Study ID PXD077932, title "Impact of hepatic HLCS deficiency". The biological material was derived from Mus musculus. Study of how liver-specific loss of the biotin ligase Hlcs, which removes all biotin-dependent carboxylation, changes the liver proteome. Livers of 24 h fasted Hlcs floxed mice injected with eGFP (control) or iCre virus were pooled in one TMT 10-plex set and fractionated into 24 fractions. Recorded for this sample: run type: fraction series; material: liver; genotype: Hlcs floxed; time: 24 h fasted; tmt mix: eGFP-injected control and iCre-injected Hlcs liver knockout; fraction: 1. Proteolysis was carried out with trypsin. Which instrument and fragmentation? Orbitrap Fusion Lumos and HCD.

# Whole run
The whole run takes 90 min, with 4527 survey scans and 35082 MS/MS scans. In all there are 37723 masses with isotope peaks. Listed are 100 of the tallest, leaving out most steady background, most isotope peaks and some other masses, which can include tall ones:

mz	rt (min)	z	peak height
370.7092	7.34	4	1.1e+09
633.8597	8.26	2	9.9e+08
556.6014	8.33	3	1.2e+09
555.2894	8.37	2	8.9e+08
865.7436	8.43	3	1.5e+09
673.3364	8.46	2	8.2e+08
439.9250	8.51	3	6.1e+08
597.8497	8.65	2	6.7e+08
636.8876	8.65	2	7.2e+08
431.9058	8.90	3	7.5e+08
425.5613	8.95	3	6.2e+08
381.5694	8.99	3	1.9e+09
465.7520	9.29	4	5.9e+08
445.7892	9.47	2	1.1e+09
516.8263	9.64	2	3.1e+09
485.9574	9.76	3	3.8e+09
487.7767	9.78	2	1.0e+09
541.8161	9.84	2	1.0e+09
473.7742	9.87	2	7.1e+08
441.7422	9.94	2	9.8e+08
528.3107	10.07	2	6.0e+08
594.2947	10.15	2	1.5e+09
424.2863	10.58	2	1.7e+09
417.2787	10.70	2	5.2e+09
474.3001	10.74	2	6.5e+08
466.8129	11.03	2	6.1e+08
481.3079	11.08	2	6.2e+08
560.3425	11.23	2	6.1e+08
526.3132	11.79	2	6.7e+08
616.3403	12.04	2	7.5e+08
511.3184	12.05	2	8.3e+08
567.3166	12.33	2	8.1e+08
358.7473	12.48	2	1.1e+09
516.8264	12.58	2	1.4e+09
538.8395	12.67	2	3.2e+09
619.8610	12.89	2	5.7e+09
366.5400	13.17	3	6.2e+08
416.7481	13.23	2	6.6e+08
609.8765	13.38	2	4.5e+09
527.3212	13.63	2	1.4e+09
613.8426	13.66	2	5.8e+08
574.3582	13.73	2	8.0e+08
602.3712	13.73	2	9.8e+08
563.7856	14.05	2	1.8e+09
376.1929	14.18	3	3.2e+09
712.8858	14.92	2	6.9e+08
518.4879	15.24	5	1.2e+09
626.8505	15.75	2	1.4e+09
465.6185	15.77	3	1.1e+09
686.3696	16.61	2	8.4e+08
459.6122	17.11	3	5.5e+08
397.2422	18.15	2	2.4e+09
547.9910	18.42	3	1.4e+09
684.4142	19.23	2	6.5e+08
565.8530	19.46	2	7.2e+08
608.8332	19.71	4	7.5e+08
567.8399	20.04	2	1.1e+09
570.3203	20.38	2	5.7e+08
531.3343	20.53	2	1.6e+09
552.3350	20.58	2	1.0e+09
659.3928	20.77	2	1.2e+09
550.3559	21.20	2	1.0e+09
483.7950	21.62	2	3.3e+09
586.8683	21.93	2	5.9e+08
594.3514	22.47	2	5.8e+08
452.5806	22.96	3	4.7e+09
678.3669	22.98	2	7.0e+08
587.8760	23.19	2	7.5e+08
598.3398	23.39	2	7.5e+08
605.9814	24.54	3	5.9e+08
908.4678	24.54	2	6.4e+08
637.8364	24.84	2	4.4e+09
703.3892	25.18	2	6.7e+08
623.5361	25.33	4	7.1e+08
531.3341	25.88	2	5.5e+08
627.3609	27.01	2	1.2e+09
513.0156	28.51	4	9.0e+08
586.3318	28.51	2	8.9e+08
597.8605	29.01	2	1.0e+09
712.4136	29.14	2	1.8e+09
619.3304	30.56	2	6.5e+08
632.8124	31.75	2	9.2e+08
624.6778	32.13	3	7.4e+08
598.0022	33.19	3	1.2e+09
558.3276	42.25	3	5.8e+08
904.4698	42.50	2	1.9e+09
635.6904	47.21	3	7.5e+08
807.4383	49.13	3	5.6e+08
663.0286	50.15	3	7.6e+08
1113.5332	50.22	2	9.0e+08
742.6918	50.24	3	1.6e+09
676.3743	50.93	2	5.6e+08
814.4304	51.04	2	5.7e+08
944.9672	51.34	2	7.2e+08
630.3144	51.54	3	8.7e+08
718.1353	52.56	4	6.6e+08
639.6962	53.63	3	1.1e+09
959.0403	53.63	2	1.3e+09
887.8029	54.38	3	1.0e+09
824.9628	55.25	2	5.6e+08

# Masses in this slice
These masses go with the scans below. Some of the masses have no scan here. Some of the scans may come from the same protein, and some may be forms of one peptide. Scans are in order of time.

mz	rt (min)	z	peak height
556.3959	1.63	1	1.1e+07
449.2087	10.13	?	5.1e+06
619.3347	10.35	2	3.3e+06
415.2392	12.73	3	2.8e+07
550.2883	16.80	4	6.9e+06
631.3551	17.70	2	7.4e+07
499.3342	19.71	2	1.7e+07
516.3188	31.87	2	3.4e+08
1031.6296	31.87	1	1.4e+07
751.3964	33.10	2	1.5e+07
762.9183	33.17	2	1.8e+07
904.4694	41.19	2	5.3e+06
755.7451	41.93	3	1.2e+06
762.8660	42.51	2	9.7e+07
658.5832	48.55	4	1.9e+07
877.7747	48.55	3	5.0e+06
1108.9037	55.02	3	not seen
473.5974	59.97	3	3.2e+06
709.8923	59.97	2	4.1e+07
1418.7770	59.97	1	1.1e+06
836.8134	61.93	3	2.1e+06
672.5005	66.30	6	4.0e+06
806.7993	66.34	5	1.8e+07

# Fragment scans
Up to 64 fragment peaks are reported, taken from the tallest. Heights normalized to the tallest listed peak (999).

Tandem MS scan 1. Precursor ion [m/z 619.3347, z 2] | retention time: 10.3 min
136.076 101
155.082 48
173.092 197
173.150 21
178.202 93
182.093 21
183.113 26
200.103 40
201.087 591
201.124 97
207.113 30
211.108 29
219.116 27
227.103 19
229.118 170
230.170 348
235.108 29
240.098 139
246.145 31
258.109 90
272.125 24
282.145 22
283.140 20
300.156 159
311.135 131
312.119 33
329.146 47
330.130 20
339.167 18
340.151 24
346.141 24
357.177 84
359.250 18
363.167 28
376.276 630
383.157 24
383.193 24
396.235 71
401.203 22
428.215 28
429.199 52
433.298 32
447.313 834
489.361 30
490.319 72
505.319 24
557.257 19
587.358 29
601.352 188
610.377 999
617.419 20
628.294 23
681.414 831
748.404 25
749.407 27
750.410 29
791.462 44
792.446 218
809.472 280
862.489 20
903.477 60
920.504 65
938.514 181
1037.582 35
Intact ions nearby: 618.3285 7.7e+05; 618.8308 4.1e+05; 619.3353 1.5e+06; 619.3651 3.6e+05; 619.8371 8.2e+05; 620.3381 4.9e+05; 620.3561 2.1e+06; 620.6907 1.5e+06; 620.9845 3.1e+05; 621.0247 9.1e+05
Rank 1: AEVEQAYAK(tmt)
How sure: 99%
Not ruled out: none found
Protein: Cdc42-interacting protein 4 (Trip10, Q8CJ53)
What each peak is:
136.076 101 imm(Y)
155.082 48 none
173.092 197 a2
173.150 21 none
178.202 93 none
182.093 21 none
183.113 26 none
200.103 40 internal QA
201.087 591 b2
201.124 97 internal EV-CO
207.113 30 internal AY-CO
211.108 29 internal EV-H2O
219.116 27 none
227.103 19 none
229.118 170 internal EV
230.170 348 tag ion
235.108 29 internal AY
240.098 139 internal EQ-H2O
246.145 31 none
258.109 90 internal EQ
272.125 24 none
282.145 22 b3-H2O
283.140 20 none
300.156 159 b3
311.135 131 internal EQA-H2O
312.119 33 none
329.146 47 internal EQA
330.130 20 none
339.167 18 internal VEQ-H2O
340.151 24 none
346.141 24 none
357.177 84 internal VEQ
359.250 18 y1-NH3
363.167 28 internal QAY
376.276 630 y1
383.157 24 none
383.193 24 none
396.235 71 none
401.203 22 a4
428.215 28 internal VEQA
429.199 52 b4
433.298 32 none
447.313 834 y2
489.361 30 none
490.319 72 none
505.319 24 none
557.257 19 b5
587.358 29 none
601.352 188 none
610.377 999 y3
617.419 20 none
628.294 23 b6
681.414 831 y4
748.404 25 none
749.407 27 none
750.410 29 none
791.462 44 none
792.446 218 y5-NH3
809.472 280 y5
862.489 20 none
903.477 60 none
920.504 65 y6-H2O
938.514 181 y6
1037.582 35 y7

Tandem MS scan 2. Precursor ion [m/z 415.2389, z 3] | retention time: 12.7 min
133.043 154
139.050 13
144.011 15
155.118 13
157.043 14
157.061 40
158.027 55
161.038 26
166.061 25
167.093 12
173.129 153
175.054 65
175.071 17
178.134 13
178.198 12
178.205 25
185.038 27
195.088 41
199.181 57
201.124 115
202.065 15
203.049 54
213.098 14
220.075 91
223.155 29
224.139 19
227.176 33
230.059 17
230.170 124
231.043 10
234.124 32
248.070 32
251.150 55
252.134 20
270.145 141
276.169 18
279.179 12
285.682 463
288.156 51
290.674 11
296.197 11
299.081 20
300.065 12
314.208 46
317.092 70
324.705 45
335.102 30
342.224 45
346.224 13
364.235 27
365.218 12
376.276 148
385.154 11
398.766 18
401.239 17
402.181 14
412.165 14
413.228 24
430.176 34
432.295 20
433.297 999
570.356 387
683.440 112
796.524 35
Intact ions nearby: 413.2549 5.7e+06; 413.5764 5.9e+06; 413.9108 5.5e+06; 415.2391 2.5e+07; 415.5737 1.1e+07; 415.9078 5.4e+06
Rank 1: C(cam)SSILLHGK(tmt)
How sure: 99%
Not ruled out: none found
Protein: Sodium/potassium-transporting ATPase subunit alpha-1 (Atp1a1, Q8VDN2)
What each peak is:
133.043 154 a1
139.050 13 none
144.011 15 none
155.118 13 none
157.043 14 none
157.061 40 internal SS-H2O
158.027 55 none
161.038 26 none
166.061 25 none
167.093 12 internal HG-CO
173.129 153 internal SI-CO
175.054 65 none
175.071 17 internal SS
178.134 13 none
178.198 12 none
178.205 25 none
185.038 27 none
195.088 41 internal HG
199.181 57 internal IL-CO
201.124 115 internal SI
202.065 15 none
203.049 54 none
213.098 14 none
220.075 91 a2
223.155 29 internal LH-CO
224.139 19 none
227.176 33 internal IL
230.059 17 b2-H2O
230.170 124 tag ion
231.043 10 none
234.124 32 none
248.070 32 b2
251.150 55 internal LH
252.134 20 none
270.145 141 internal SSI-H2O
276.169 18 none
279.179 12 none
285.682 463 y3²⁺
288.156 51 internal SSI
290.674 11 none
296.197 11 internal SIL-H2O
299.081 20 none
300.065 12 none
314.208 46 internal SIL
317.092 70 b3-H2O
324.705 45 none
335.102 30 b3
342.224 45 y4²⁺
346.224 13 none
364.235 27 internal LLH
365.218 12 none
376.276 148 y1
385.154 11 none
398.766 18 y5²⁺
401.239 17 internal SSIL
402.181 14 none
412.165 14 none
413.228 24 none
430.176 34 b4-H2O
432.295 20 none
433.297 999 y2
570.356 387 y3
683.440 112 y4
796.524 35 y5

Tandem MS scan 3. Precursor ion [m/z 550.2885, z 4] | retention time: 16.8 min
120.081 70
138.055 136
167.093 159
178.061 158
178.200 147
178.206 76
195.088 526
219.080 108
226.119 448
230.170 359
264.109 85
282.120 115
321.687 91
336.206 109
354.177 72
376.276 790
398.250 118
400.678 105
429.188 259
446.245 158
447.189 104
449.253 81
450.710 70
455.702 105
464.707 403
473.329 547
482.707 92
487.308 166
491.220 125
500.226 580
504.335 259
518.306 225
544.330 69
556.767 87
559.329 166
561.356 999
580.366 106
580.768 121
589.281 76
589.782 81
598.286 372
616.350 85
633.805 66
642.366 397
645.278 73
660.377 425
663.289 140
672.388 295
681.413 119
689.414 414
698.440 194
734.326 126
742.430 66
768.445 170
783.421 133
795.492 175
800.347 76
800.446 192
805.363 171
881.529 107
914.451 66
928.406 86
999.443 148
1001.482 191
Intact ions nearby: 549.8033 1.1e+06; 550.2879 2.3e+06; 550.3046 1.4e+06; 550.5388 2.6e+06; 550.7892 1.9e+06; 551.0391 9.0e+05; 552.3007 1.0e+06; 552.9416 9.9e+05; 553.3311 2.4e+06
Rank 1: GHSFSFHGAALTAPQQGQK(tmt)
How sure: 99%
Not ruled out: none found
Protein: GDH/6PGL endoplasmic bifunctional protein (H6pd, Q8CFX1)
What each peak is:
120.081 70 imm(F)
138.055 136 none
167.093 159 a2
178.061 158 none
178.200 147 none
178.206 76 none
195.088 526 b2
219.080 108 none
226.119 448 internal PQ
230.170 359 tag ion
264.109 85 b3-H2O
282.120 115 b3
321.687 91 none
336.206 109 none
354.177 72 internal PQQ
376.276 790 y1
398.250 118 none
400.678 105 b7²⁺
429.188 259 b4
446.245 158 none
447.189 104 none
449.253 81 y6-NH3²⁺
450.710 70 none
455.702 105 b9-H2O²⁺
464.707 403 b9²⁺
473.329 547 none
482.707 92 none
487.308 166 y2-NH3
491.220 125 b10-H2O²⁺
500.226 580 b10²⁺
504.335 259 y2
518.306 225 none
544.330 69 y3-NH3
556.767 87 b11²⁺
559.329 166 none
561.356 999 y3
580.366 106 none
580.768 121 none
589.281 76 none
589.782 81 none
598.286 372 b12-H2O²⁺
616.350 85 none
633.805 66 b13-H2O²⁺
642.366 397 none
645.278 73 b6-H2O
660.377 425 none
663.289 140 b6
672.388 295 y4-NH3
681.413 119 none
689.414 414 y4
698.440 194 none
734.326 126 none
742.430 66 none
768.445 170 none
783.421 133 none
795.492 175 none
800.347 76 b7
800.446 192 y5-NH3
805.363 171 none
881.529 107 none
914.451 66 none
928.406 86 b9
999.443 148 b10
1001.482 191 none

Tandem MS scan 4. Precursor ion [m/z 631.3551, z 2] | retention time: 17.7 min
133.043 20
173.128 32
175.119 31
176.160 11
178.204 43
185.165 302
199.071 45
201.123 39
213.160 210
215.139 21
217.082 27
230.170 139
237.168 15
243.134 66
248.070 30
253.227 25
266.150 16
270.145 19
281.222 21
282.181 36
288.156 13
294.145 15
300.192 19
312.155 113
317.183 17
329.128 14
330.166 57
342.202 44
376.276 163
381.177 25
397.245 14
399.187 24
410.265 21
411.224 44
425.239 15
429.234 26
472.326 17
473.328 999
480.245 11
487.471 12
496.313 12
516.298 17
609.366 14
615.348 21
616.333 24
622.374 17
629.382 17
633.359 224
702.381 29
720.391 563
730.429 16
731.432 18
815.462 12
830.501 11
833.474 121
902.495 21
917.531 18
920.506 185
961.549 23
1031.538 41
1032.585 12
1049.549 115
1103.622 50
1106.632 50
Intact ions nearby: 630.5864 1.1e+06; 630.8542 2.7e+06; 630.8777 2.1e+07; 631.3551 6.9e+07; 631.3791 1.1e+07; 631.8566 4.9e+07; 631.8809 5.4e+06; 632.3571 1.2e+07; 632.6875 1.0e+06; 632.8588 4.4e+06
Rank 1: VLESLSC(cam)PK(tmt)
How sure: 99%
Not ruled out: none found
Protein: GDH/6PGL endoplasmic bifunctional protein (H6pd, Q8CFX1)
What each peak is:
133.043 20 imm(C(cam))
173.128 32 internal SL-CO
175.119 31 none
176.160 11 none
178.204 43 none
185.165 302 a2
199.071 45 internal ES-H2O
201.123 39 internal SL
213.160 210 b2
215.139 21 internal LE-CO
217.082 27 internal ES
230.170 139 tag ion
237.168 15 none
243.134 66 internal LE
248.070 30 internal SC(cam)
253.227 25 none
266.150 16 none
270.145 19 internal SLS-H2O
281.222 21 none
282.181 36 none
288.156 13 internal SLS
294.145 15 none
300.192 19 none
312.155 113 internal LES-H2O
317.183 17 none
329.128 14 none
330.166 57 internal LES
342.202 44 b3
376.276 163 y1
381.177 25 none
397.245 14 none
399.187 24 none
410.265 21 none
411.224 44 b4-H2O
425.239 15 none
429.234 26 b4
472.326 17 none
473.328 999 y2
480.245 11 none
487.471 12 none
496.313 12 none
516.298 17 none
609.366 14 none
615.348 21 y3-H2O
616.333 24 y3-NH3
622.374 17 none
629.382 17 none
633.359 224 y3
702.381 29 y4-H2O
720.391 563 y4
730.429 16 none
731.432 18 none
815.462 12 y5-H2O
830.501 11 none
833.474 121 y5
902.495 21 y6-H2O
917.531 18 none
920.506 185 y6
961.549 23 none
1031.538 41 y7-H2O
1032.585 12 none
1049.549 115 y7
1103.622 50 none
1106.632 50 none

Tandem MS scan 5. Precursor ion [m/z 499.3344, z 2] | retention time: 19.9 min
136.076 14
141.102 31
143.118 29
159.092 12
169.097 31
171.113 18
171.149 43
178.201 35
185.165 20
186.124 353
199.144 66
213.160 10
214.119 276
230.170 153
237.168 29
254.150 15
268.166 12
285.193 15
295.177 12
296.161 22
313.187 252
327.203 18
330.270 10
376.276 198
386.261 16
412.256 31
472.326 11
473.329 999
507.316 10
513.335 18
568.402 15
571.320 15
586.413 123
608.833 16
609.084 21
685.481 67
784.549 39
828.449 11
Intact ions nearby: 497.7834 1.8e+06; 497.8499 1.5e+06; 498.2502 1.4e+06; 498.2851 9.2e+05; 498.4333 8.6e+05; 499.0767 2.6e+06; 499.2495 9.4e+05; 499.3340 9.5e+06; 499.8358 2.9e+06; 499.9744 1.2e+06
Rank 1: NVVVIPK(tmt)
How sure: 98%
Not ruled out: none found
Protein: aldose reductase (Akr1b10, Q8BIV6) (or a close relative)
What each peak is:
136.076 14 none
141.102 31 none
143.118 29 none
159.092 12 none
169.097 31 none
171.113 18 none
171.149 43 internal VV-CO
178.201 35 none
185.165 20 internal VI-CO
186.124 353 a2
199.144 66 internal VV
213.160 10 internal VI
214.119 276 b2
230.170 153 tag ion
237.168 29 none
254.150 15 none
268.166 12 none
285.193 15 a3
295.177 12 b3-H2O
296.161 22 b3-NH3
313.187 252 b3
327.203 18 none
330.270 10 none
376.276 198 y1
386.261 16 none
412.256 31 b4
472.326 11 none
473.329 999 y2
507.316 10 none
513.335 18 none
568.402 15 y3-H2O
571.320 15 none
586.413 123 y3
608.833 16 none
609.084 21 none
685.481 67 y4
784.549 39 y5
828.449 11 none

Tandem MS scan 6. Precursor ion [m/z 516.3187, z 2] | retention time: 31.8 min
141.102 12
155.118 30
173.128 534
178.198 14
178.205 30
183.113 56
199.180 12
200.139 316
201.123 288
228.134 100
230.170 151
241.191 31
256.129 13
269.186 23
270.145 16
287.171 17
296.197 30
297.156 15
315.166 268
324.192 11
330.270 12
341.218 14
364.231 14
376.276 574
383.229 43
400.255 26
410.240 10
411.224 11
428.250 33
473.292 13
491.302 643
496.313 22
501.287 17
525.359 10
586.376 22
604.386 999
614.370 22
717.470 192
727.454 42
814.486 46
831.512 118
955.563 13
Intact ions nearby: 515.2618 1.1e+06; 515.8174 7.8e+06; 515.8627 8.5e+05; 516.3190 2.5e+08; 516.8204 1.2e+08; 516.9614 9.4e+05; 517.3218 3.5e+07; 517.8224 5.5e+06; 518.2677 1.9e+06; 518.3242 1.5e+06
Rank 1: SLNILDK(tmt)
How sure: 98%
Not ruled out: none found
Protein: Carboxylesterase 3B (Ces3b, Q8VCU1) (or a close relative)
What each peak is:
141.102 12 none
155.118 30 none
173.128 534 a2
178.198 14 none
178.205 30 none
183.113 56 b2-H2O
199.180 12 none
200.139 316 internal LN-CO
201.123 288 b2
228.134 100 internal LN
230.170 151 tag ion
241.191 31 none
256.129 13 none
269.186 23 none
270.145 16 none
287.171 17 a3
296.197 30 none
297.156 15 b3-H2O
315.166 268 b3
324.192 11 none
330.270 12 none
341.218 14 internal LNI
364.231 14 none
376.276 574 y1
383.229 43 none
400.255 26 a4
410.240 10 b4-H2O
411.224 11 b4-NH3
428.250 33 b4
473.292 13 y2-H2O
491.302 643 y2
496.313 22 none
501.287 17 none
525.359 10 none
586.376 22 y3-H2O
604.386 999 y3
614.370 22 none
717.470 192 y4
727.454 42 none
814.486 46 y5-NH3
831.512 118 y5
955.563 13 none

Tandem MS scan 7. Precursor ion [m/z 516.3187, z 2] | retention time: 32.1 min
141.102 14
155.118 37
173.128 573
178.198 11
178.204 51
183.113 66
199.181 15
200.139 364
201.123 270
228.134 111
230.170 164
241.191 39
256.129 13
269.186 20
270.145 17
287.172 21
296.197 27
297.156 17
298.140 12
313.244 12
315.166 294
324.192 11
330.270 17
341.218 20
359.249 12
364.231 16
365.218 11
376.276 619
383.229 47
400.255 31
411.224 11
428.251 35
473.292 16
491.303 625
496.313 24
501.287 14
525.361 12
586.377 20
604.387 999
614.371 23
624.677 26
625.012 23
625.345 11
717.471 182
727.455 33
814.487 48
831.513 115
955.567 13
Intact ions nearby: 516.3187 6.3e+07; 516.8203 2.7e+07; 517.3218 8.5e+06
The same precursor as scan 6 and at about the same time. Recurring here: that scan's b2, b3, b4, y1, y2, y3, y4 and y5.
Rank 1: SLNILDK(tmt)
How sure: 98%
Not ruled out: none found
Protein: Carboxylesterase 3B (Ces3b, Q8VCU1) (or a close relative)
What each peak is:
141.102 14 none
155.118 37 none
173.128 573 a2
178.198 11 none
178.204 51 none
183.113 66 b2-H2O
199.181 15 none
200.139 364 internal LN-CO
201.123 270 b2
228.134 111 internal LN
230.170 164 tag ion
241.191 39 none
256.129 13 none
269.186 20 none
270.145 17 none
287.172 21 a3
296.197 27 none
297.156 17 b3-H2O
298.140 12 b3-NH3
313.244 12 none
315.166 294 b3
324.192 11 none
330.270 17 none
341.218 20 internal LNI
359.249 12 y1-NH3
364.231 16 none
365.218 11 none
376.276 619 y1
383.229 47 none
400.255 31 a4
411.224 11 b4-NH3
428.251 35 b4
473.292 16 y2-H2O
491.303 625 y2
496.313 24 none
501.287 14 none
525.361 12 none
586.377 20 y3-H2O
604.387 999 y3
614.371 23 none
624.677 26 none
625.012 23 none
625.345 11 none
717.471 182 y4
727.455 33 none
814.487 48 y5-NH3
831.513 115 y5
955.567 13 none

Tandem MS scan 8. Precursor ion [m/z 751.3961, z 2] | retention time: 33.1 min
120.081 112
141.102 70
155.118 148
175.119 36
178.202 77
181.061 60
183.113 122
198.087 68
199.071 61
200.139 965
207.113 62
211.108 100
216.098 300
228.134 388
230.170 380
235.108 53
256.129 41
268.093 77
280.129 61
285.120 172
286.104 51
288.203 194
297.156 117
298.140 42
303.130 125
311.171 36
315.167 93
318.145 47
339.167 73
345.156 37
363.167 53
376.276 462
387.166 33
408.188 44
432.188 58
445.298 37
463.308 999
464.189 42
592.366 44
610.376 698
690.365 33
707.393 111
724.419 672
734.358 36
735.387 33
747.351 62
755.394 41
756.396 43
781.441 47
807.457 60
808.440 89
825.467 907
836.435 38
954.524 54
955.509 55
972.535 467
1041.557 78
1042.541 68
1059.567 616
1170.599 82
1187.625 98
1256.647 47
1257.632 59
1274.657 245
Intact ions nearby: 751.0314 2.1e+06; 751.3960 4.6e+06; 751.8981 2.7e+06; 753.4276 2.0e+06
Rank 1: NISQSFTNFSK(tmt)
How sure: 99%
Not ruled out: none found
Protein: Cytochrome P450 2C29 (Cyp2c29, Q64458)
What each peak is:
120.081 112 imm(F)
141.102 70 none
155.118 148 none
175.119 36 none
178.202 77 none
181.061 60 none
183.113 122 none
198.087 68 internal SQ-H2O
199.071 61 none
200.139 965 a2
207.113 62 internal SF-CO
211.108 100 b2-NH3
216.098 300 internal SQ
228.134 388 b2
230.170 380 tag ion
235.108 53 internal SF
256.129 41 none
268.093 77 none
280.129 61 none
285.120 172 internal SQS-H2O
286.104 51 none
288.203 194 none
297.156 117 b3-H2O
298.140 42 b3-NH3
303.130 125 internal SQS
311.171 36 none
315.167 93 b3
318.145 47 none
339.167 73 none
345.156 37 internal QSF-H2O
363.167 53 internal QSF
376.276 462 y1
387.166 33 none
408.188 44 none
432.188 58 none
445.298 37 y2-H2O
463.308 999 y2
464.189 42 none
592.366 44 y3-H2O
610.376 698 y3
690.365 33 none
707.393 111 y4-NH3
724.419 672 y4
734.358 36 none
735.387 33 none
747.351 62 none
755.394 41 none
756.396 43 none
781.441 47 none
807.457 60 y5-H2O
808.440 89 y5-NH3
825.467 907 y5
836.435 38 none
954.524 54 y6-H2O
955.509 55 y6-NH3
972.535 467 y6
1041.557 78 y7-H2O
1042.541 68 y7-NH3
1059.567 616 y7
1170.599 82 y8-NH3
1187.625 98 y8
1256.647 47 y9-H2O
1257.632 59 y9-NH3
1274.657 245 y9

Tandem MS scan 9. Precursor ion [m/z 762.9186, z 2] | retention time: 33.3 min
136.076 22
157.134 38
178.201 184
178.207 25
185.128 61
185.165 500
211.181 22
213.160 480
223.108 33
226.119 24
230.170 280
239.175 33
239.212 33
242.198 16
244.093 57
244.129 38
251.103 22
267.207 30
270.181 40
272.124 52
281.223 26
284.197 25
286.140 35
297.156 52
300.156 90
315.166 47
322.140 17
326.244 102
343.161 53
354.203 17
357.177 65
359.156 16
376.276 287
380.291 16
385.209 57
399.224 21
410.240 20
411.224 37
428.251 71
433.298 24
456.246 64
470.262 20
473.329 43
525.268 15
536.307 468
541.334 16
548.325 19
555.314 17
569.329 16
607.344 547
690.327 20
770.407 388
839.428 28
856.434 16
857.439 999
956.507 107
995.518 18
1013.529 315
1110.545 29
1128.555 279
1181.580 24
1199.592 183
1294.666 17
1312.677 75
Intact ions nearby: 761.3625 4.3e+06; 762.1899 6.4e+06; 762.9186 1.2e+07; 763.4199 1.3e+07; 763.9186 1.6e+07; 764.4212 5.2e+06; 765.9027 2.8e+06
Rank 1: LVLADGVSYAC(cam)K(tmt)
How sure: 99%
Not ruled out: none found
Protein: Probable aminopeptidase NPEPL1 (Npepl1, Q6NSR8)
What each peak is:
136.076 22 imm(Y)
157.134 38 internal LA-CO
178.201 184 none
178.207 25 none
185.128 61 internal LA
185.165 500 a2
211.181 22 none
213.160 480 b2
223.108 33 internal SY-CO
226.119 24 internal GVS-H2O
230.170 280 tag ion
239.175 33 none
239.212 33 none
242.198 16 none
244.093 57 internal ADG
244.129 38 internal GVS
251.103 22 internal SY
267.207 30 none
270.181 40 none
272.124 52 internal DGV
281.223 26 none
284.197 25 internal VLA
286.140 35 none
297.156 52 none
300.156 90 internal LAD
315.166 47 none
322.140 17 internal SYA
326.244 102 b3
343.161 53 internal ADGV
354.203 17 none
357.177 65 internal LADG
359.156 16 internal DGVS
376.276 287 y1
380.291 16 none
385.209 57 none
399.224 21 internal VLAD
410.240 20 none
411.224 37 none
428.251 71 none
433.298 24 none
456.246 64 none
470.262 20 none
473.329 43 none
525.268 15 none
536.307 468 y2
541.334 16 a6
548.325 19 none
555.314 17 none
569.329 16 b6
607.344 547 y3
690.327 20 none
770.407 388 y4
839.428 28 y5-H2O
856.434 16 none
857.439 999 y5
956.507 107 y6
995.518 18 y7-H2O
1013.529 315 y7
1110.545 29 y8-H2O
1128.555 279 y8
1181.580 24 y9-H2O
1199.592 183 y9
1294.666 17 y10-H2O
1312.677 75 y10

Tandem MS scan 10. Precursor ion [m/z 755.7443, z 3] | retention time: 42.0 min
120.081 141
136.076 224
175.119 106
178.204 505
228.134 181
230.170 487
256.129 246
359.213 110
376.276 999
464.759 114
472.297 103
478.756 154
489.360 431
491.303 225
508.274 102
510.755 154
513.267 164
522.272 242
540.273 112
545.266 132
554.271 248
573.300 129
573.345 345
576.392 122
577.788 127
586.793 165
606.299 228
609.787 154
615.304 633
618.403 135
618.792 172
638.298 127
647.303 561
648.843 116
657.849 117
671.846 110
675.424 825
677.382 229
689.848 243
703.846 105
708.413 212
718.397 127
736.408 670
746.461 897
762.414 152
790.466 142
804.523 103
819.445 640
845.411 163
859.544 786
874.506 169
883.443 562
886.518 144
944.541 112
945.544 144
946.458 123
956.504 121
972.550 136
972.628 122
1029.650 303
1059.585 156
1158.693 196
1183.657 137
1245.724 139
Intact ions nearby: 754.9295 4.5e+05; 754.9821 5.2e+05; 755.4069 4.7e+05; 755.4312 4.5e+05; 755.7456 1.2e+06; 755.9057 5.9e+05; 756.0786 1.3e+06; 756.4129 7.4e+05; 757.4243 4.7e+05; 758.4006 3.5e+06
Rank 1: (tmt)-EITYM(ox)HSEGILAGELK(tmt)
How sure: 99%
Not ruled out: none found
Protein: Glutamine--fructose-6-phosphate aminotransferase [isomerizing] 1 (Gfpt1, P47856) (or a close relative)
What each peak is:
120.081 141 none
136.076 224 imm(Y)
175.119 106 none
178.204 505 none
228.134 181 none
230.170 487 tag ion
256.129 246 none
359.213 110 b1
376.276 999 y1
464.759 114 none
472.297 103 b2
478.756 154 none
489.360 431 y2
491.303 225 none
508.274 102 none
510.755 154 b6²⁺
513.267 164 none
522.272 242 none
540.273 112 none
545.266 132 b7-H2O²⁺
554.271 248 b7²⁺
573.300 129 none
573.345 345 b3
576.392 122 none
577.788 127 none
586.793 165 none
606.299 228 none
609.787 154 b8-H2O²⁺
615.304 633 none
618.403 135 y3
618.792 172 b8²⁺
638.298 127 b9-H2O²⁺
647.303 561 b9²⁺
648.843 116 none
657.849 117 none
671.846 110 none
675.424 825 y4
677.382 229 none
689.848 243 none
703.846 105 b10²⁺
708.413 212 a4
718.397 127 b4-H2O
736.408 670 b4
746.461 897 y5
762.414 152 none
790.466 142 none
804.523 103 none
819.445 640 b5-CH4SO
845.411 163 none
859.544 786 y6
874.506 169 none
883.443 562 b5
886.518 144 none
944.541 112 none
945.544 144 none
946.458 123 none
956.504 121 b6-CH4SO
972.550 136 none
972.628 122 y7
1029.650 303 y8
1059.585 156 none
1158.693 196 y9
1183.657 137 none
1245.724 139 y10

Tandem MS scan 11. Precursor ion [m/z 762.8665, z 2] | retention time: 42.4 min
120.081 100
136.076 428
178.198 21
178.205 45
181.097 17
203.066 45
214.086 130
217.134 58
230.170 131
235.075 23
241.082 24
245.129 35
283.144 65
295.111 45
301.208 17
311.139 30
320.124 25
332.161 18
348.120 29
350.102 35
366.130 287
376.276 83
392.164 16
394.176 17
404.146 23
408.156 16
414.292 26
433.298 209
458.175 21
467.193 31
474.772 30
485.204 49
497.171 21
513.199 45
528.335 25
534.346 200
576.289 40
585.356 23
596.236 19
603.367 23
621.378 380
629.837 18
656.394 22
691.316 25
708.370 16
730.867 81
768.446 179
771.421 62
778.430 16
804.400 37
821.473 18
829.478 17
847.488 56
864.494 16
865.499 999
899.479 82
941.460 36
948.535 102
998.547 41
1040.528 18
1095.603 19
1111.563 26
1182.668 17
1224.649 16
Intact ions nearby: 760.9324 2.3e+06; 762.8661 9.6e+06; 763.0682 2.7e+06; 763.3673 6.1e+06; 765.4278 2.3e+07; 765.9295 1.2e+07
Rank 1: SDYFM(ox)PFSTGK(tmt)
How sure: 99%
Not ruled out: none found
Protein: Cytochrome P450 2C29 (Cyp2c29, Q64458) (or a close relative)
What each peak is:
120.081 100 imm(F)
136.076 428 imm(Y)
178.198 21 none
178.205 45 none
181.097 17 none
203.066 45 b2
214.086 130 none
217.134 58 internal PF-CO
230.170 131 tag ion
235.075 23 none
241.082 24 none
245.129 35 internal PF
283.144 65 internal YF-CO
295.111 45 internal FM(ox)
301.208 17 none
311.139 30 internal YF
320.124 25 none
332.161 18 internal PFS
348.120 29 b3-H2O
350.102 35 none
366.130 287 b3
376.276 83 y1
392.164 16 internal FM(ox)P
394.176 17 none
404.146 23 none
408.156 16 none
414.292 26 none
433.298 209 y2
458.175 21 internal YFM(ox)
467.193 31 none
474.772 30 none
485.204 49 a4
497.171 21 none
513.199 45 b4
528.335 25 none
534.346 200 y3
576.289 40 none
585.356 23 none
596.236 19 b5-CH4SO
603.367 23 y4-H2O
621.378 380 y4
629.837 18 none
656.394 22 none
691.316 25 none
708.370 16 none
730.867 81 p-CH4SO²⁺
768.446 179 y5
771.421 62 none
778.430 16 none
804.400 37 none
821.473 18 none
829.478 17 none
847.488 56 y6-H2O
864.494 16 none
865.499 999 y6
899.479 82 none
941.460 36 none
948.535 102 y7-CH4SO
998.547 41 none
1040.528 18 none
1095.603 19 y8-CH4SO
1111.563 26 none
1182.668 17 none
1224.649 16 none

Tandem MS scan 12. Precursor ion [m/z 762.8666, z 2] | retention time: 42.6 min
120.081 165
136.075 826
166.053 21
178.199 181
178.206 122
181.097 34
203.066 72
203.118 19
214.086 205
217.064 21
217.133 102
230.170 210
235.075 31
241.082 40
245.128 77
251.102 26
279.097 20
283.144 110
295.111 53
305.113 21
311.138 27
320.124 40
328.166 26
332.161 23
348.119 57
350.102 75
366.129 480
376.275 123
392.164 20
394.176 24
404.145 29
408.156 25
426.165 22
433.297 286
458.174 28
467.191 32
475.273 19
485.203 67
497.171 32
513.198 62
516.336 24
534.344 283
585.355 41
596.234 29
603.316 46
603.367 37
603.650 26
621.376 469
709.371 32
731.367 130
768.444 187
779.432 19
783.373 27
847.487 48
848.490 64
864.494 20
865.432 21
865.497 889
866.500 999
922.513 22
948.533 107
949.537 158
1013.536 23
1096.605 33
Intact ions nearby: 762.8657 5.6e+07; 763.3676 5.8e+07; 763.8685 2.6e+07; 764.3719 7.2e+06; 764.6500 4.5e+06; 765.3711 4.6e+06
Same precursor as scan 11 and at about the same time. Recurring here: scan 11's b3, b4, y1, y2, y3, y4, y5 and y6.
Rank 1: SDYFM(ox)PFSTGK(tmt)
How sure: 99%
Not ruled out: none found
Protein: Cytochrome P450 2C29 (Cyp2c29, Q64458) (or a close relative)
What each peak is:
120.081 165 imm(F)
136.075 826 imm(Y)
166.053 21 none
178.199 181 none
178.206 122 none
181.097 34 none
203.066 72 b2
203.118 19 none
214.086 205 none
217.064 21 none
217.133 102 internal PF-CO
230.170 210 tag ion
235.075 31 none
241.082 40 none
245.128 77 internal PF
251.102 26 internal DY-CO
279.097 20 internal DY
283.144 110 internal YF-CO
295.111 53 internal FM(ox)
305.113 21 none
311.138 27 internal YF
320.124 40 none
328.166 26 none
332.161 23 internal PFS
348.119 57 b3-H2O
350.102 75 none
366.129 480 b3
376.275 123 y1
392.164 20 internal FM(ox)P
394.176 24 none
404.145 29 none
408.156 25 none
426.165 22 internal DYF
433.297 286 y2
458.174 28 internal YFM(ox)
467.191 32 none
475.273 19 none
485.203 67 a4
497.171 32 none
513.198 62 b4
516.336 24 y3-H2O
534.344 283 y3
585.355 41 none
596.234 29 b5-CH4SO
603.316 46 none
603.367 37 y4-H2O
603.650 26 none
621.376 469 y4
709.371 32 none
731.367 130 none
768.444 187 y5
779.432 19 none
783.373 27 none
847.487 48 y6-H2O
848.490 64 none
864.494 20 none
865.432 21 none
865.497 889 y6
866.500 999 none
922.513 22 none
948.533 107 y7-CH4SO
949.537 158 none
1013.536 23 none
1096.605 33 none

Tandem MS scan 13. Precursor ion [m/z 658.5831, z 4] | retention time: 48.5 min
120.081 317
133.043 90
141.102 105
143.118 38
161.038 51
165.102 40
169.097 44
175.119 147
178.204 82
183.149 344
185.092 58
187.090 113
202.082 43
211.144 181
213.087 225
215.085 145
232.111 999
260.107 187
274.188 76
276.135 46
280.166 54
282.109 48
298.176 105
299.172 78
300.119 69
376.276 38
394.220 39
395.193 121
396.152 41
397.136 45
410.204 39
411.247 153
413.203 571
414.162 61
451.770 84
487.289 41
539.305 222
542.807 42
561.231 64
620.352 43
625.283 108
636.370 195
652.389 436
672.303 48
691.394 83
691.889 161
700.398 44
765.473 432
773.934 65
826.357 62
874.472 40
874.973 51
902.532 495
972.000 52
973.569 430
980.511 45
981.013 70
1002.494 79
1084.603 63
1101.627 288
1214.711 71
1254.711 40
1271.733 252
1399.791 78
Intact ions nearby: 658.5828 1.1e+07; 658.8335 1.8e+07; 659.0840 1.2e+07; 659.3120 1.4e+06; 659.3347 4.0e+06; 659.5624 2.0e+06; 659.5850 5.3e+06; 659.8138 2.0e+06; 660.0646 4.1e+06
Rank 1: C(cam)VPLSDPDSNFQGLQAHLLQHVR
How sure: 99%
Not ruled out: none found
Protein: GDH/6PGL endoplasmic bifunctional protein (H6pd, Q8CFX1)
What each peak is:
120.081 317 imm(F)
133.043 90 a1
141.102 105 none
143.118 38 none
161.038 51 none
165.102 40 none
169.097 44 none
175.119 147 y1
178.204 82 none
183.149 344 internal PL-CO
185.092 58 internal DP-CO
187.090 113 none
202.082 43 internal SN
211.144 181 internal PL
213.087 225 internal DP
215.085 145 none
232.111 999 a2
260.107 187 b2
274.188 76 y2
276.135 46 internal FQ
280.166 54 internal PLS-H2O
282.109 48 internal SDP-H2O
298.176 105 internal PLS
299.172 78 internal QGL
300.119 69 internal SDP
376.276 38 none
394.220 39 y3-NH3
395.193 121 none
396.152 41 none
397.136 45 none
410.204 39 none
411.247 153 y3
413.203 571 internal PLSD
414.162 61 internal PDSN
451.770 84 y7²⁺
487.289 41 y8²⁺
539.305 222 y4
542.807 42 y9-NH3²⁺
561.231 64 internal PDSNF
620.352 43 none
625.283 108 internal PLSDPD
636.370 195 y11²⁺
652.389 436 y5
672.303 48 b6
691.394 83 none
691.889 161 y12-NH3²⁺
700.398 44 y12²⁺
765.473 432 y6
773.934 65 y13²⁺
826.357 62 none
874.472 40 y15²⁺
874.973 51 y15²⁺+i
902.532 495 y7
972.000 52 y17-NH3²⁺
973.569 430 y8
980.511 45 y17²⁺
981.013 70 y17²⁺+i
1002.494 79 none
1084.603 63 y9-NH3
1101.627 288 y9
1214.711 71 y10
1254.711 40 y11-NH3
1271.733 252 y11
1399.791 78 y12

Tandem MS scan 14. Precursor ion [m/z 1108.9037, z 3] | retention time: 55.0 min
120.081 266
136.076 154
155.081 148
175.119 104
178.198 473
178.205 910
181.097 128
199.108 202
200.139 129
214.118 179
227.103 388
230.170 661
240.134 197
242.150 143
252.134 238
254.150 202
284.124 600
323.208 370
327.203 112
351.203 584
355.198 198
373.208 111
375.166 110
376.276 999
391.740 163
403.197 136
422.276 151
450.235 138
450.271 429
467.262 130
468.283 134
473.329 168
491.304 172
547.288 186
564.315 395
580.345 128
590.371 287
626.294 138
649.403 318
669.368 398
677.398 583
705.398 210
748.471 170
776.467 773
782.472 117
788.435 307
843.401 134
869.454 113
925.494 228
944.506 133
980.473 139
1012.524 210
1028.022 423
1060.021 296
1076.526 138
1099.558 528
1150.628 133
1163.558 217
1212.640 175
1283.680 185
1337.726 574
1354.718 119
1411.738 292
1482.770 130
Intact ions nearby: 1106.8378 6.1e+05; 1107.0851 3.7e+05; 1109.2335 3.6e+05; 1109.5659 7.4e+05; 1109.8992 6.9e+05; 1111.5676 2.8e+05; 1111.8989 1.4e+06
Rank 1: SALTIQLIQNHFVDEYDPTIEDSYRK(tmt)
How sure: 60%
Not ruled out: none found
Protein: GTPase KRas (Kras, P32883) (or a close relative), if the peptide is right
What each peak is:
120.081 266 imm(F)
136.076 154 imm(Y)
155.081 148 none
175.119 104 none
178.198 473 none
178.205 910 none
181.097 128 none
199.108 202 none
200.139 129 none
214.118 179 none
227.103 388 none
230.170 661 tag ion
240.134 197 none
242.150 143 none
252.134 238 none
254.150 202 b3-H2O
284.124 600 none
323.208 370 none
327.203 112 none
351.203 584 none
355.198 198 b4-H2O
373.208 111 b4
375.166 110 none
376.276 999 y1
391.740 163 y4²⁺
403.197 136 none
422.276 151 none
450.235 138 none
450.271 429 none
467.262 130 none
468.283 134 b5-H2O
473.329 168 none
491.304 172 none
547.288 186 none
564.315 395 none
580.345 128 none
590.371 287 none
626.294 138 none
649.403 318 none
669.368 398 y9²⁺
677.398 583 none
705.398 210 none
748.471 170 none
776.467 773 none
782.472 117 y4
788.435 307 none
843.401 134 none
869.454 113 none
925.494 228 none
944.506 133 none
980.473 139 none
1012.524 210 none
1028.022 423 none
1060.021 296 none
1076.526 138 none
1099.558 528 none
1150.628 133 none
1163.558 217 none
1212.640 175 none
1283.680 185 none
1337.726 574 y9
1354.718 119 none
1411.738 292 none
1482.770 130 none

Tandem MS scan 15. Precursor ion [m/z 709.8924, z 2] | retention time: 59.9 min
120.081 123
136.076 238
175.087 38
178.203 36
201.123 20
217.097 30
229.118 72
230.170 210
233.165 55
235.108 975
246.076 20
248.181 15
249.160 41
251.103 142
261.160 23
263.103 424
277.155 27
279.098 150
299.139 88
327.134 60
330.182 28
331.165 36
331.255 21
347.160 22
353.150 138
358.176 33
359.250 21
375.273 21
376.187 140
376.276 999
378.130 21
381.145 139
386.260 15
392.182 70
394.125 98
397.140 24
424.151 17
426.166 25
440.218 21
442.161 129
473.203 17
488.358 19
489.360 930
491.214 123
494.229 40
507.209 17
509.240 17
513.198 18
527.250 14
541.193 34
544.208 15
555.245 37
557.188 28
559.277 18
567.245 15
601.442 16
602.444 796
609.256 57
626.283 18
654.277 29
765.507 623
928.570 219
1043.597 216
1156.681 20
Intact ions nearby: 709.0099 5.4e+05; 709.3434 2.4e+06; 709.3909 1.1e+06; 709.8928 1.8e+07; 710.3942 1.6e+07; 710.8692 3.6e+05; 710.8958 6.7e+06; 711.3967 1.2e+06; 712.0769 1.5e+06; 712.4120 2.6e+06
Rank 1: DFIDYYLIK(tmt)
How sure: 99%
Not ruled out: none found
Protein: Cytochrome P450 2C29 (Cyp2c29, Q64458) (or a close relative)
What each peak is:
120.081 123 imm(F)
136.076 238 imm(Y)
175.087 38 none
178.203 36 none
201.123 20 internal ID-CO
217.097 30 none
229.118 72 internal ID
230.170 210 tag ion
233.165 55 internal FI-CO
235.108 975 a2
246.076 20 none
248.181 15 none
249.160 41 internal YL-CO
251.103 142 internal DY-CO
261.160 23 internal FI
263.103 424 b2
277.155 27 internal YL
279.098 150 internal DY
299.139 88 internal YY-CO
327.134 60 internal YY
330.182 28 none
331.165 36 none
331.255 21 none
347.160 22 none
353.150 138 none
358.176 33 b3-H2O
359.250 21 y1-NH3
375.273 21 none
376.187 140 b3
376.276 999 y1
378.130 21 none
381.145 139 none
386.260 15 none
392.182 70 internal IDY
394.125 98 none
397.140 24 none
424.151 17 none
426.166 25 none
440.218 21 internal YYL
442.161 129 internal DYY
473.203 17 b4-H2O
488.358 19 none
489.360 930 y2
491.214 123 b4
494.229 40 none
507.209 17 none
509.240 17 none
513.198 18 none
527.250 14 none
541.193 34 none
544.208 15 none
555.245 37 internal IDYY
557.188 28 none
559.277 18 none
567.245 15 none
601.442 16 none
602.444 796 y3
609.256 57 none
626.283 18 a5
654.277 29 b5
765.507 623 y4
928.570 219 y5
1043.597 216 y6
1156.681 20 y7

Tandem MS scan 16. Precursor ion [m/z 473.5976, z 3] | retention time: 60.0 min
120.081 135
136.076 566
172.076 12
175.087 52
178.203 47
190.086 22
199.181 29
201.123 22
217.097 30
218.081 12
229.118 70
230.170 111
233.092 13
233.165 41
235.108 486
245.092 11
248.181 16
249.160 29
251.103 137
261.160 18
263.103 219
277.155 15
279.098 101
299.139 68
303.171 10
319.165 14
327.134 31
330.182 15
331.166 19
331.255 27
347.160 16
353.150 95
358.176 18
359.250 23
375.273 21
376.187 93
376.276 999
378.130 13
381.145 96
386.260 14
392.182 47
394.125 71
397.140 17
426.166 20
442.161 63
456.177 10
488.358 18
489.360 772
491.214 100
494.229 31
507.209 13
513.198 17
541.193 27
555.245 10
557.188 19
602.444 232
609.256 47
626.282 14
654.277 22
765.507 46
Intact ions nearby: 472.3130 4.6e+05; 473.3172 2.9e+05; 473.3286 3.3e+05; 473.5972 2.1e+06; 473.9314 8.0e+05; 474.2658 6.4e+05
The same neutral mass as scan 15, at another charge and at about the same time. Shared peaks include that scan's b2, b3, b4, b5, y1, y2, y3 and y4.
Rank 1: DFIDYYLIK(tmt)
How sure: 99%
Not ruled out: none found
Protein: Cytochrome P450 2C29 (Cyp2c29, Q64458) (or a close relative)
What each peak is:
120.081 135 imm(F)
136.076 566 imm(Y)
172.076 12 none
175.087 52 none
178.203 47 none
190.086 22 none
199.181 29 none
201.123 22 internal ID-CO
217.097 30 none
218.081 12 none
229.118 70 internal ID
230.170 111 tag ion
233.092 13 none
233.165 41 internal FI-CO
235.108 486 a2
245.092 11 b2-H2O
248.181 16 none
249.160 29 internal YL-CO
251.103 137 internal DY-CO
261.160 18 internal FI
263.103 219 b2
277.155 15 internal YL
279.098 101 internal DY
299.139 68 internal YY-CO
303.171 10 none
319.165 14 none
327.134 31 internal YY
330.182 15 none
331.166 19 none
331.255 27 none
347.160 16 none
353.150 95 none
358.176 18 b3-H2O
359.250 23 y1-NH3
375.273 21 none
376.187 93 b3
376.276 999 y1
378.130 13 none
381.145 96 none
386.260 14 none
392.182 47 internal IDY
394.125 71 none
397.140 17 none
426.166 20 none
442.161 63 internal DYY
456.177 10 none
488.358 18 none
489.360 772 y2
491.214 100 b4
494.229 31 none
507.209 13 none
513.198 17 none
541.193 27 none
555.245 10 internal IDYY
557.188 19 none
602.444 232 y3
609.256 47 none
626.282 14 a5
654.277 22 b5
765.507 46 y4

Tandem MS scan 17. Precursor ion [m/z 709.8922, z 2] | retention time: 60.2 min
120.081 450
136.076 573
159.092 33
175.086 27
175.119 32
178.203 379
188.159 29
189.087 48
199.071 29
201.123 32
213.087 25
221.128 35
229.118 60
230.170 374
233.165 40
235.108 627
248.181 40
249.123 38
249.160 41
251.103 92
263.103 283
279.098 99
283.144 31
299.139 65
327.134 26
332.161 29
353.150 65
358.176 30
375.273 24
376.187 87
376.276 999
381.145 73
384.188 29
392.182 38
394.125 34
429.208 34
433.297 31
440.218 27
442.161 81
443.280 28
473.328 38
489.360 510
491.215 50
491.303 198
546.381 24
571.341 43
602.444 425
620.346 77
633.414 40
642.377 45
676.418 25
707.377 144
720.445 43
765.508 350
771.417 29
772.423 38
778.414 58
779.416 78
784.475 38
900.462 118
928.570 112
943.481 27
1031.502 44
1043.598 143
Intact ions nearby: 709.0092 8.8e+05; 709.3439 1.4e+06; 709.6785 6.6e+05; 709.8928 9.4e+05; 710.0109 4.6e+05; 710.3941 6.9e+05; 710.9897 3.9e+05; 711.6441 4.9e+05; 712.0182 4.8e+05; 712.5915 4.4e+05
Same precursor as scan 15 and at about the same time. Recurring here: scan 15's b3, b4, y1, y2, y3, y4, y5 and y6.
Rank 1: DFIDYYLIK(tmt)
How sure: 99%
Not ruled out: none found
Protein: Cytochrome P450 2C29 (Cyp2c29, Q64458) (or a close relative)
What each peak is:
120.081 450 imm(F)
136.076 573 imm(Y)
159.092 33 none
175.086 27 none
175.119 32 none
178.203 379 none
188.159 29 none
189.087 48 none
199.071 29 none
201.123 32 internal ID-CO
213.087 25 none
221.128 35 none
229.118 60 internal ID
230.170 374 tag ion
233.165 40 none
235.108 627 a2
248.181 40 none
249.123 38 none
249.160 41 none
251.103 92 internal DY-CO
263.103 283 b2
279.098 99 internal DY
283.144 31 none
299.139 65 internal YY-CO
327.134 26 internal YY
332.161 29 none
353.150 65 none
358.176 30 b3-H2O
375.273 24 none
376.187 87 b3
376.276 999 y1
381.145 73 none
384.188 29 none
392.182 38 internal IDY
394.125 34 none
429.208 34 none
433.297 31 none
440.218 27 internal YYL
442.161 81 internal DYY
443.280 28 none
473.328 38 none
489.360 510 y2
491.215 50 b4
491.303 198 none
546.381 24 none
571.341 43 none
602.444 425 y3
620.346 77 none
633.414 40 none
642.377 45 none
676.418 25 none
707.377 144 none
720.445 43 none
765.508 350 y4
771.417 29 none
772.423 38 none
778.414 58 none
779.416 78 none
784.475 38 none
900.462 118 none
928.570 112 y5
943.481 27 none
1031.502 44 none
1043.598 143 y6

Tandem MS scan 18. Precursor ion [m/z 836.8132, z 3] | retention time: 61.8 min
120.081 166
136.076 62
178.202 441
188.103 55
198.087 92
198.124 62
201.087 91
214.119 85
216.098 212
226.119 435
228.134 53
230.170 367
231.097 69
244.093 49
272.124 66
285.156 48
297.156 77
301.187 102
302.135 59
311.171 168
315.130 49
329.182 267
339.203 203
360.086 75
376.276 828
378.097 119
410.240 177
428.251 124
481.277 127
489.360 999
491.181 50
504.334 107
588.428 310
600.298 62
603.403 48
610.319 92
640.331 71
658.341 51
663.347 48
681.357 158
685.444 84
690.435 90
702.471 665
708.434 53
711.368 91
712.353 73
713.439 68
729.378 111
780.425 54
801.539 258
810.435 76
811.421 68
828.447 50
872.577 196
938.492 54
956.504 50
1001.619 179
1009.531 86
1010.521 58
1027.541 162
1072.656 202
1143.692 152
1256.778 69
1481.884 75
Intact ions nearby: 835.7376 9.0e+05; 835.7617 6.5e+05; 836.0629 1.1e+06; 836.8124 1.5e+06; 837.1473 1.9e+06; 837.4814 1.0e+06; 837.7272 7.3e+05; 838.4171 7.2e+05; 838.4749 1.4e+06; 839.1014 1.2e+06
Rank 1: NTLVTEAVQAPQLAAEAVNVIK(tmt)
How sure: 99%
Not ruled out: none found
Protein: H/ACA ribonucleoprotein complex subunit DKC1 (Dkc1, Q9ESX5)
What each peak is:
120.081 166 none
136.076 62 none
178.202 441 none
188.103 55 a2
198.087 92 b2-H2O
198.124 62 internal PQ-CO
201.087 91 internal EA
214.119 85 internal VN
216.098 212 b2
226.119 435 internal PQ
228.134 53 internal VQ
230.170 367 tag ion
231.097 69 internal TE
244.093 49 none
272.124 66 internal AAE
285.156 48 internal AVN
297.156 77 internal QAP
301.187 102 a3
302.135 59 internal TEA
311.171 168 b3-H2O
315.130 49 none
329.182 267 b3
339.203 203 internal PQL
360.086 75 none
376.276 828 y1
378.097 119 none
410.240 177 b4-H2O
428.251 124 b4
481.277 127 internal PQLAA
489.360 999 y2
491.181 50 none
504.334 107 none
588.428 310 y3
600.298 62 none
603.403 48 none
610.319 92 internal PQLAAE
640.331 71 b6-H2O
658.341 51 b6
663.347 48 none
681.357 158 none
685.444 84 y4-NH3
690.435 90 none
702.471 665 y4
708.434 53 none
711.368 91 b7-H2O
712.353 73 b7-NH3
713.439 68 none
729.378 111 b7
780.425 54 none
801.539 258 y5
810.435 76 b8-H2O
811.421 68 b8-NH3
828.447 50 b8
872.577 196 y6
938.492 54 b9-H2O
956.504 50 b9
1001.619 179 y7
1009.531 86 b10-H2O
1010.521 58 b10-NH3
1027.541 162 b10
1072.656 202 y8
1143.692 152 y9
1256.778 69 y10
1481.884 75 y12

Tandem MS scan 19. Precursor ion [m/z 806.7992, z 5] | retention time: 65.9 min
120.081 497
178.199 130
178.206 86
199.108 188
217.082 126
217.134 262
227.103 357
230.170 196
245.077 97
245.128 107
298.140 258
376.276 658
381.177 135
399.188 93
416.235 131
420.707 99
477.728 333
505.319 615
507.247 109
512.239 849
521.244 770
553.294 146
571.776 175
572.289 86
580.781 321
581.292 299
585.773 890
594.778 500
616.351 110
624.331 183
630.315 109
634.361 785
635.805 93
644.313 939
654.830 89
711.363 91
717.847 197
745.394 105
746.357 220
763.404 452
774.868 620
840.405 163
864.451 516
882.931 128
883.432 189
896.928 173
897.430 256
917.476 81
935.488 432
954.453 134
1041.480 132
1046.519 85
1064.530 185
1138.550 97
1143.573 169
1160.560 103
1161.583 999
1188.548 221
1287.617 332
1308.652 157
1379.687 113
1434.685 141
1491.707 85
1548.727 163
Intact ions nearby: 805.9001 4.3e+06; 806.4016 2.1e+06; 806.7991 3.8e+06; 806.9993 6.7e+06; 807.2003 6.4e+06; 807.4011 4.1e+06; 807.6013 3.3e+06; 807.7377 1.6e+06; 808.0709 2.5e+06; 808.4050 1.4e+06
Rank 1: (tmt)-ADHASENSFVFGGPFLTDESSLLAFPEATEEEK(tmt)
How sure: 99%
Not ruled out: none found
Protein: Carboxylesterase 3B (Ces3b, Q8VCU1)
What each peak is:
120.081 497 imm(F)
178.199 130 none
178.206 86 none
199.108 188 internal PE-CO
217.082 126 internal SE
217.134 262 internal PF-CO
227.103 357 internal PE
230.170 196 tag ion
245.077 97 internal DE
245.128 107 internal PF
298.140 258 internal PEA
376.276 658 y1
381.177 135 none
399.188 93 internal PEAT
416.235 131 b2
420.707 99 b6²⁺
477.728 333 b7²⁺
505.319 615 y2
507.247 109 none
512.239 849 b8-H2O²⁺
521.244 770 b8²⁺
553.294 146 b3
571.776 175 none
572.289 86 y8-H2O²⁺
580.781 321 none
581.292 299 y8²⁺
585.773 890 b9-H2O²⁺
594.778 500 b9²⁺
616.351 110 y3-H2O
624.331 183 b4
630.315 109 none
634.361 785 y3
635.805 93 b10-NH3²⁺
644.313 939 b10²⁺
654.830 89 y9²⁺
711.363 91 b5
717.847 197 b11²⁺
745.394 105 y4-H2O
746.357 220 b12²⁺
763.404 452 y4
774.868 620 b13²⁺
840.405 163 b6
864.451 516 y5
882.931 128 none
883.432 189 none
896.928 173 b15²⁺
897.430 256 b15²⁺+i
917.476 81 y6-H2O
935.488 432 y6
954.453 134 b7
1041.480 132 b8
1046.519 85 y7-H2O
1064.530 185 y7
1138.550 97 none
1143.573 169 y8-H2O
1160.560 103 a9
1161.583 999 y8
1188.548 221 b9
1287.617 332 b10
1308.652 157 y9
1379.687 113 y10
1434.685 141 b11
1491.707 85 b12
1548.727 163 b13

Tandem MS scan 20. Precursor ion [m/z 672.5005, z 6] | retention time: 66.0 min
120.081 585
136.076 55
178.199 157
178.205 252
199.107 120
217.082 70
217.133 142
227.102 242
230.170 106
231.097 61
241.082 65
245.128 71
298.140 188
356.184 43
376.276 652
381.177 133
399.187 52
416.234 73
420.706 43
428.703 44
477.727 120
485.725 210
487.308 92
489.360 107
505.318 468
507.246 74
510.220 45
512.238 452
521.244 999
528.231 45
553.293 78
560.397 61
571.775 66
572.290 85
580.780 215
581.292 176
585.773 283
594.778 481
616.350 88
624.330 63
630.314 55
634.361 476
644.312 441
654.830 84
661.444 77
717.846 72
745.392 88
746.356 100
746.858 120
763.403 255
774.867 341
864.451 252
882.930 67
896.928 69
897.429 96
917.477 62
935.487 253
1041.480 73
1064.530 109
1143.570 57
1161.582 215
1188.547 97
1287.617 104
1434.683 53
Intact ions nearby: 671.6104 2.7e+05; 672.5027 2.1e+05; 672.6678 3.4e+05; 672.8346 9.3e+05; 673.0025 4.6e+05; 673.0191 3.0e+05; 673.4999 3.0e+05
The same neutral mass as scan 19, at another charge and at about the same time. Shared peaks include that scan's y3, y4, y5, y6, y7, y8, y8²⁺ and y9²⁺.
Rank 1: (tmt)-ADHASENSFVFGGPFLTDESSLLAFPEATEEEK(tmt)
How sure: 85%
Not ruled out: (tmt)-ADHSSENAFVFGGPFLTDESSLLAFPEATEEEK(tmt) (15%)
Protein: Carboxylesterase 3B (Ces3b, Q8VCU1)
What each peak is, taking the likeliest candidate:
120.081 585 imm(F)
136.076 55 none
178.199 157 none
178.205 252 none
199.107 120 internal PE-CO
217.082 70 internal SE
217.133 142 internal PF-CO
227.102 242 internal PE
230.170 106 tag ion
231.097 61 internal TE
241.082 65 none
245.128 71 internal PF
298.140 188 internal PEA
356.184 43 b5²⁺
376.276 652 y1
381.177 133 none
399.187 52 internal PEAT
416.234 73 b2
420.706 43 b6²⁺
428.703 44 none
477.727 120 b7²⁺
485.725 210 none
487.308 92 y2-H2O
489.360 107 none
505.318 468 y2
507.246 74 none
510.220 45 none
512.238 452 b8-H2O²⁺
521.244 999 b8²⁺
528.231 45 internal PEATE
553.293 78 b3
560.397 61 none
571.775 66 none
572.290 85 y8-H2O²⁺
580.780 215 none
581.292 176 y8²⁺
585.773 283 b9-H2O²⁺
594.778 481 b9²⁺
616.350 88 y3-H2O
624.330 63 b4
630.314 55 none
634.361 476 y3
644.312 441 b10²⁺
654.830 84 y9²⁺
661.444 77 none
717.846 72 b11²⁺
745.392 88 y4-H2O
746.356 100 b12²⁺
746.858 120 b12²⁺+i
763.403 255 y4
774.867 341 b13²⁺
864.451 252 y5
882.930 67 none
896.928 69 b15²⁺
897.429 96 b15²⁺+i
917.477 62 y6-H2O
935.487 253 y6
1041.480 73 b8
1064.530 109 y7
1143.570 57 y8-H2O
1161.582 215 y8
1188.547 97 b9
1287.617 104 b10
1434.683 53 b11

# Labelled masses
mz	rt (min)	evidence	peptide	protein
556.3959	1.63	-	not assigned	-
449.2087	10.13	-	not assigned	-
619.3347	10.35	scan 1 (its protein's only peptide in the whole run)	AEVEQAYAK(tmt)	Trip10 (rests on one peptide)
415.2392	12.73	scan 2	C(cam)SSILLHGK(tmt)	Atp1a1
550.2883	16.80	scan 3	GHSFSFHGAALTAPQQGQK(tmt)	H6pd
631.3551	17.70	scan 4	VLESLSC(cam)PK(tmt)	H6pd
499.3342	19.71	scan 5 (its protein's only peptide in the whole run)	NVVVIPK(tmt)	Akr1b10 (or a close relative) (rests on one peptide)
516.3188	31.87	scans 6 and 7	SLNILDK(tmt)	Ces3b (or a close relative)
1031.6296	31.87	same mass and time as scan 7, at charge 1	SLNILDK(tmt)	Ces3b (or a close relative)
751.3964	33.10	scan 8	NISQSFTNFSK(tmt)	Cyp2c29
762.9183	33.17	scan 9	LVLADGVSYAC(cam)K(tmt)	Npepl1
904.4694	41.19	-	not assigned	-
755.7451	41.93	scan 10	(tmt)-EITYM(ox)HSEGILAGELK(tmt)	Gfpt1 (or a close relative)
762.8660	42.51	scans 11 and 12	SDYFM(ox)PFSTGK(tmt)	Cyp2c29 (or a close relative)
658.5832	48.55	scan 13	C(cam)VPLSDPDSNFQGLQAHLLQHVR	H6pd
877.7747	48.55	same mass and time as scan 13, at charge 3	C(cam)VPLSDPDSNFQGLQAHLLQHVR	H6pd
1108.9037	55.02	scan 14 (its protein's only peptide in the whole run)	SALTIQLIQNHFVDEYDPTIEDSYRK(tmt) (uncertain)	Kras (or a close relative), if the peptide is right (rests on one peptide)
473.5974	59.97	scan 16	DFIDYYLIK(tmt)	Cyp2c29 (or a close relative)
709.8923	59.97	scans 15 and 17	DFIDYYLIK(tmt)	Cyp2c29 (or a close relative)
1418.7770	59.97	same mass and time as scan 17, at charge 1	DFIDYYLIK(tmt)	Cyp2c29 (or a close relative)
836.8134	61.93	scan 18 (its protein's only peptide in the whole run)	NTLVTEAVQAPQLAAEAVNVIK(tmt)	Dkc1 (rests on one peptide)
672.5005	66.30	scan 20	(tmt)-ADHASENSFVFGGPFLTDESSLLAFPEATEEEK(tmt)	Ces3b
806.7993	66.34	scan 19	(tmt)-ADHASENSFVFGGPFLTDESSLLAFPEATEEEK(tmt)	Ces3b

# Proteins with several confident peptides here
- Scans 3, 4 and 13: 3 peptides of GDH/6PGL endoplasmic bifunctional protein (H6pd, Q8CFX1). These scans cover residues 54-72, 77-85 and 621-643 of its 789 residues.
- Scans 6, 7, 19 and 20: 2 peptides of Carboxylesterase 3B (Ces3b, Q8VCU1). These scans cover residues 355-361 and 458-490 of its 571 residues. 1 of the peptides could also come from a close relative.
- Scans 8, 11, 12, 15, 16 and 17: 3 peptides of Cytochrome P450 2C29 (Cyp2c29, Q64458). These scans cover residues 49-59, 262-270 and 422-432 of its 490 residues. 2 of the peptides could also come from a close relative.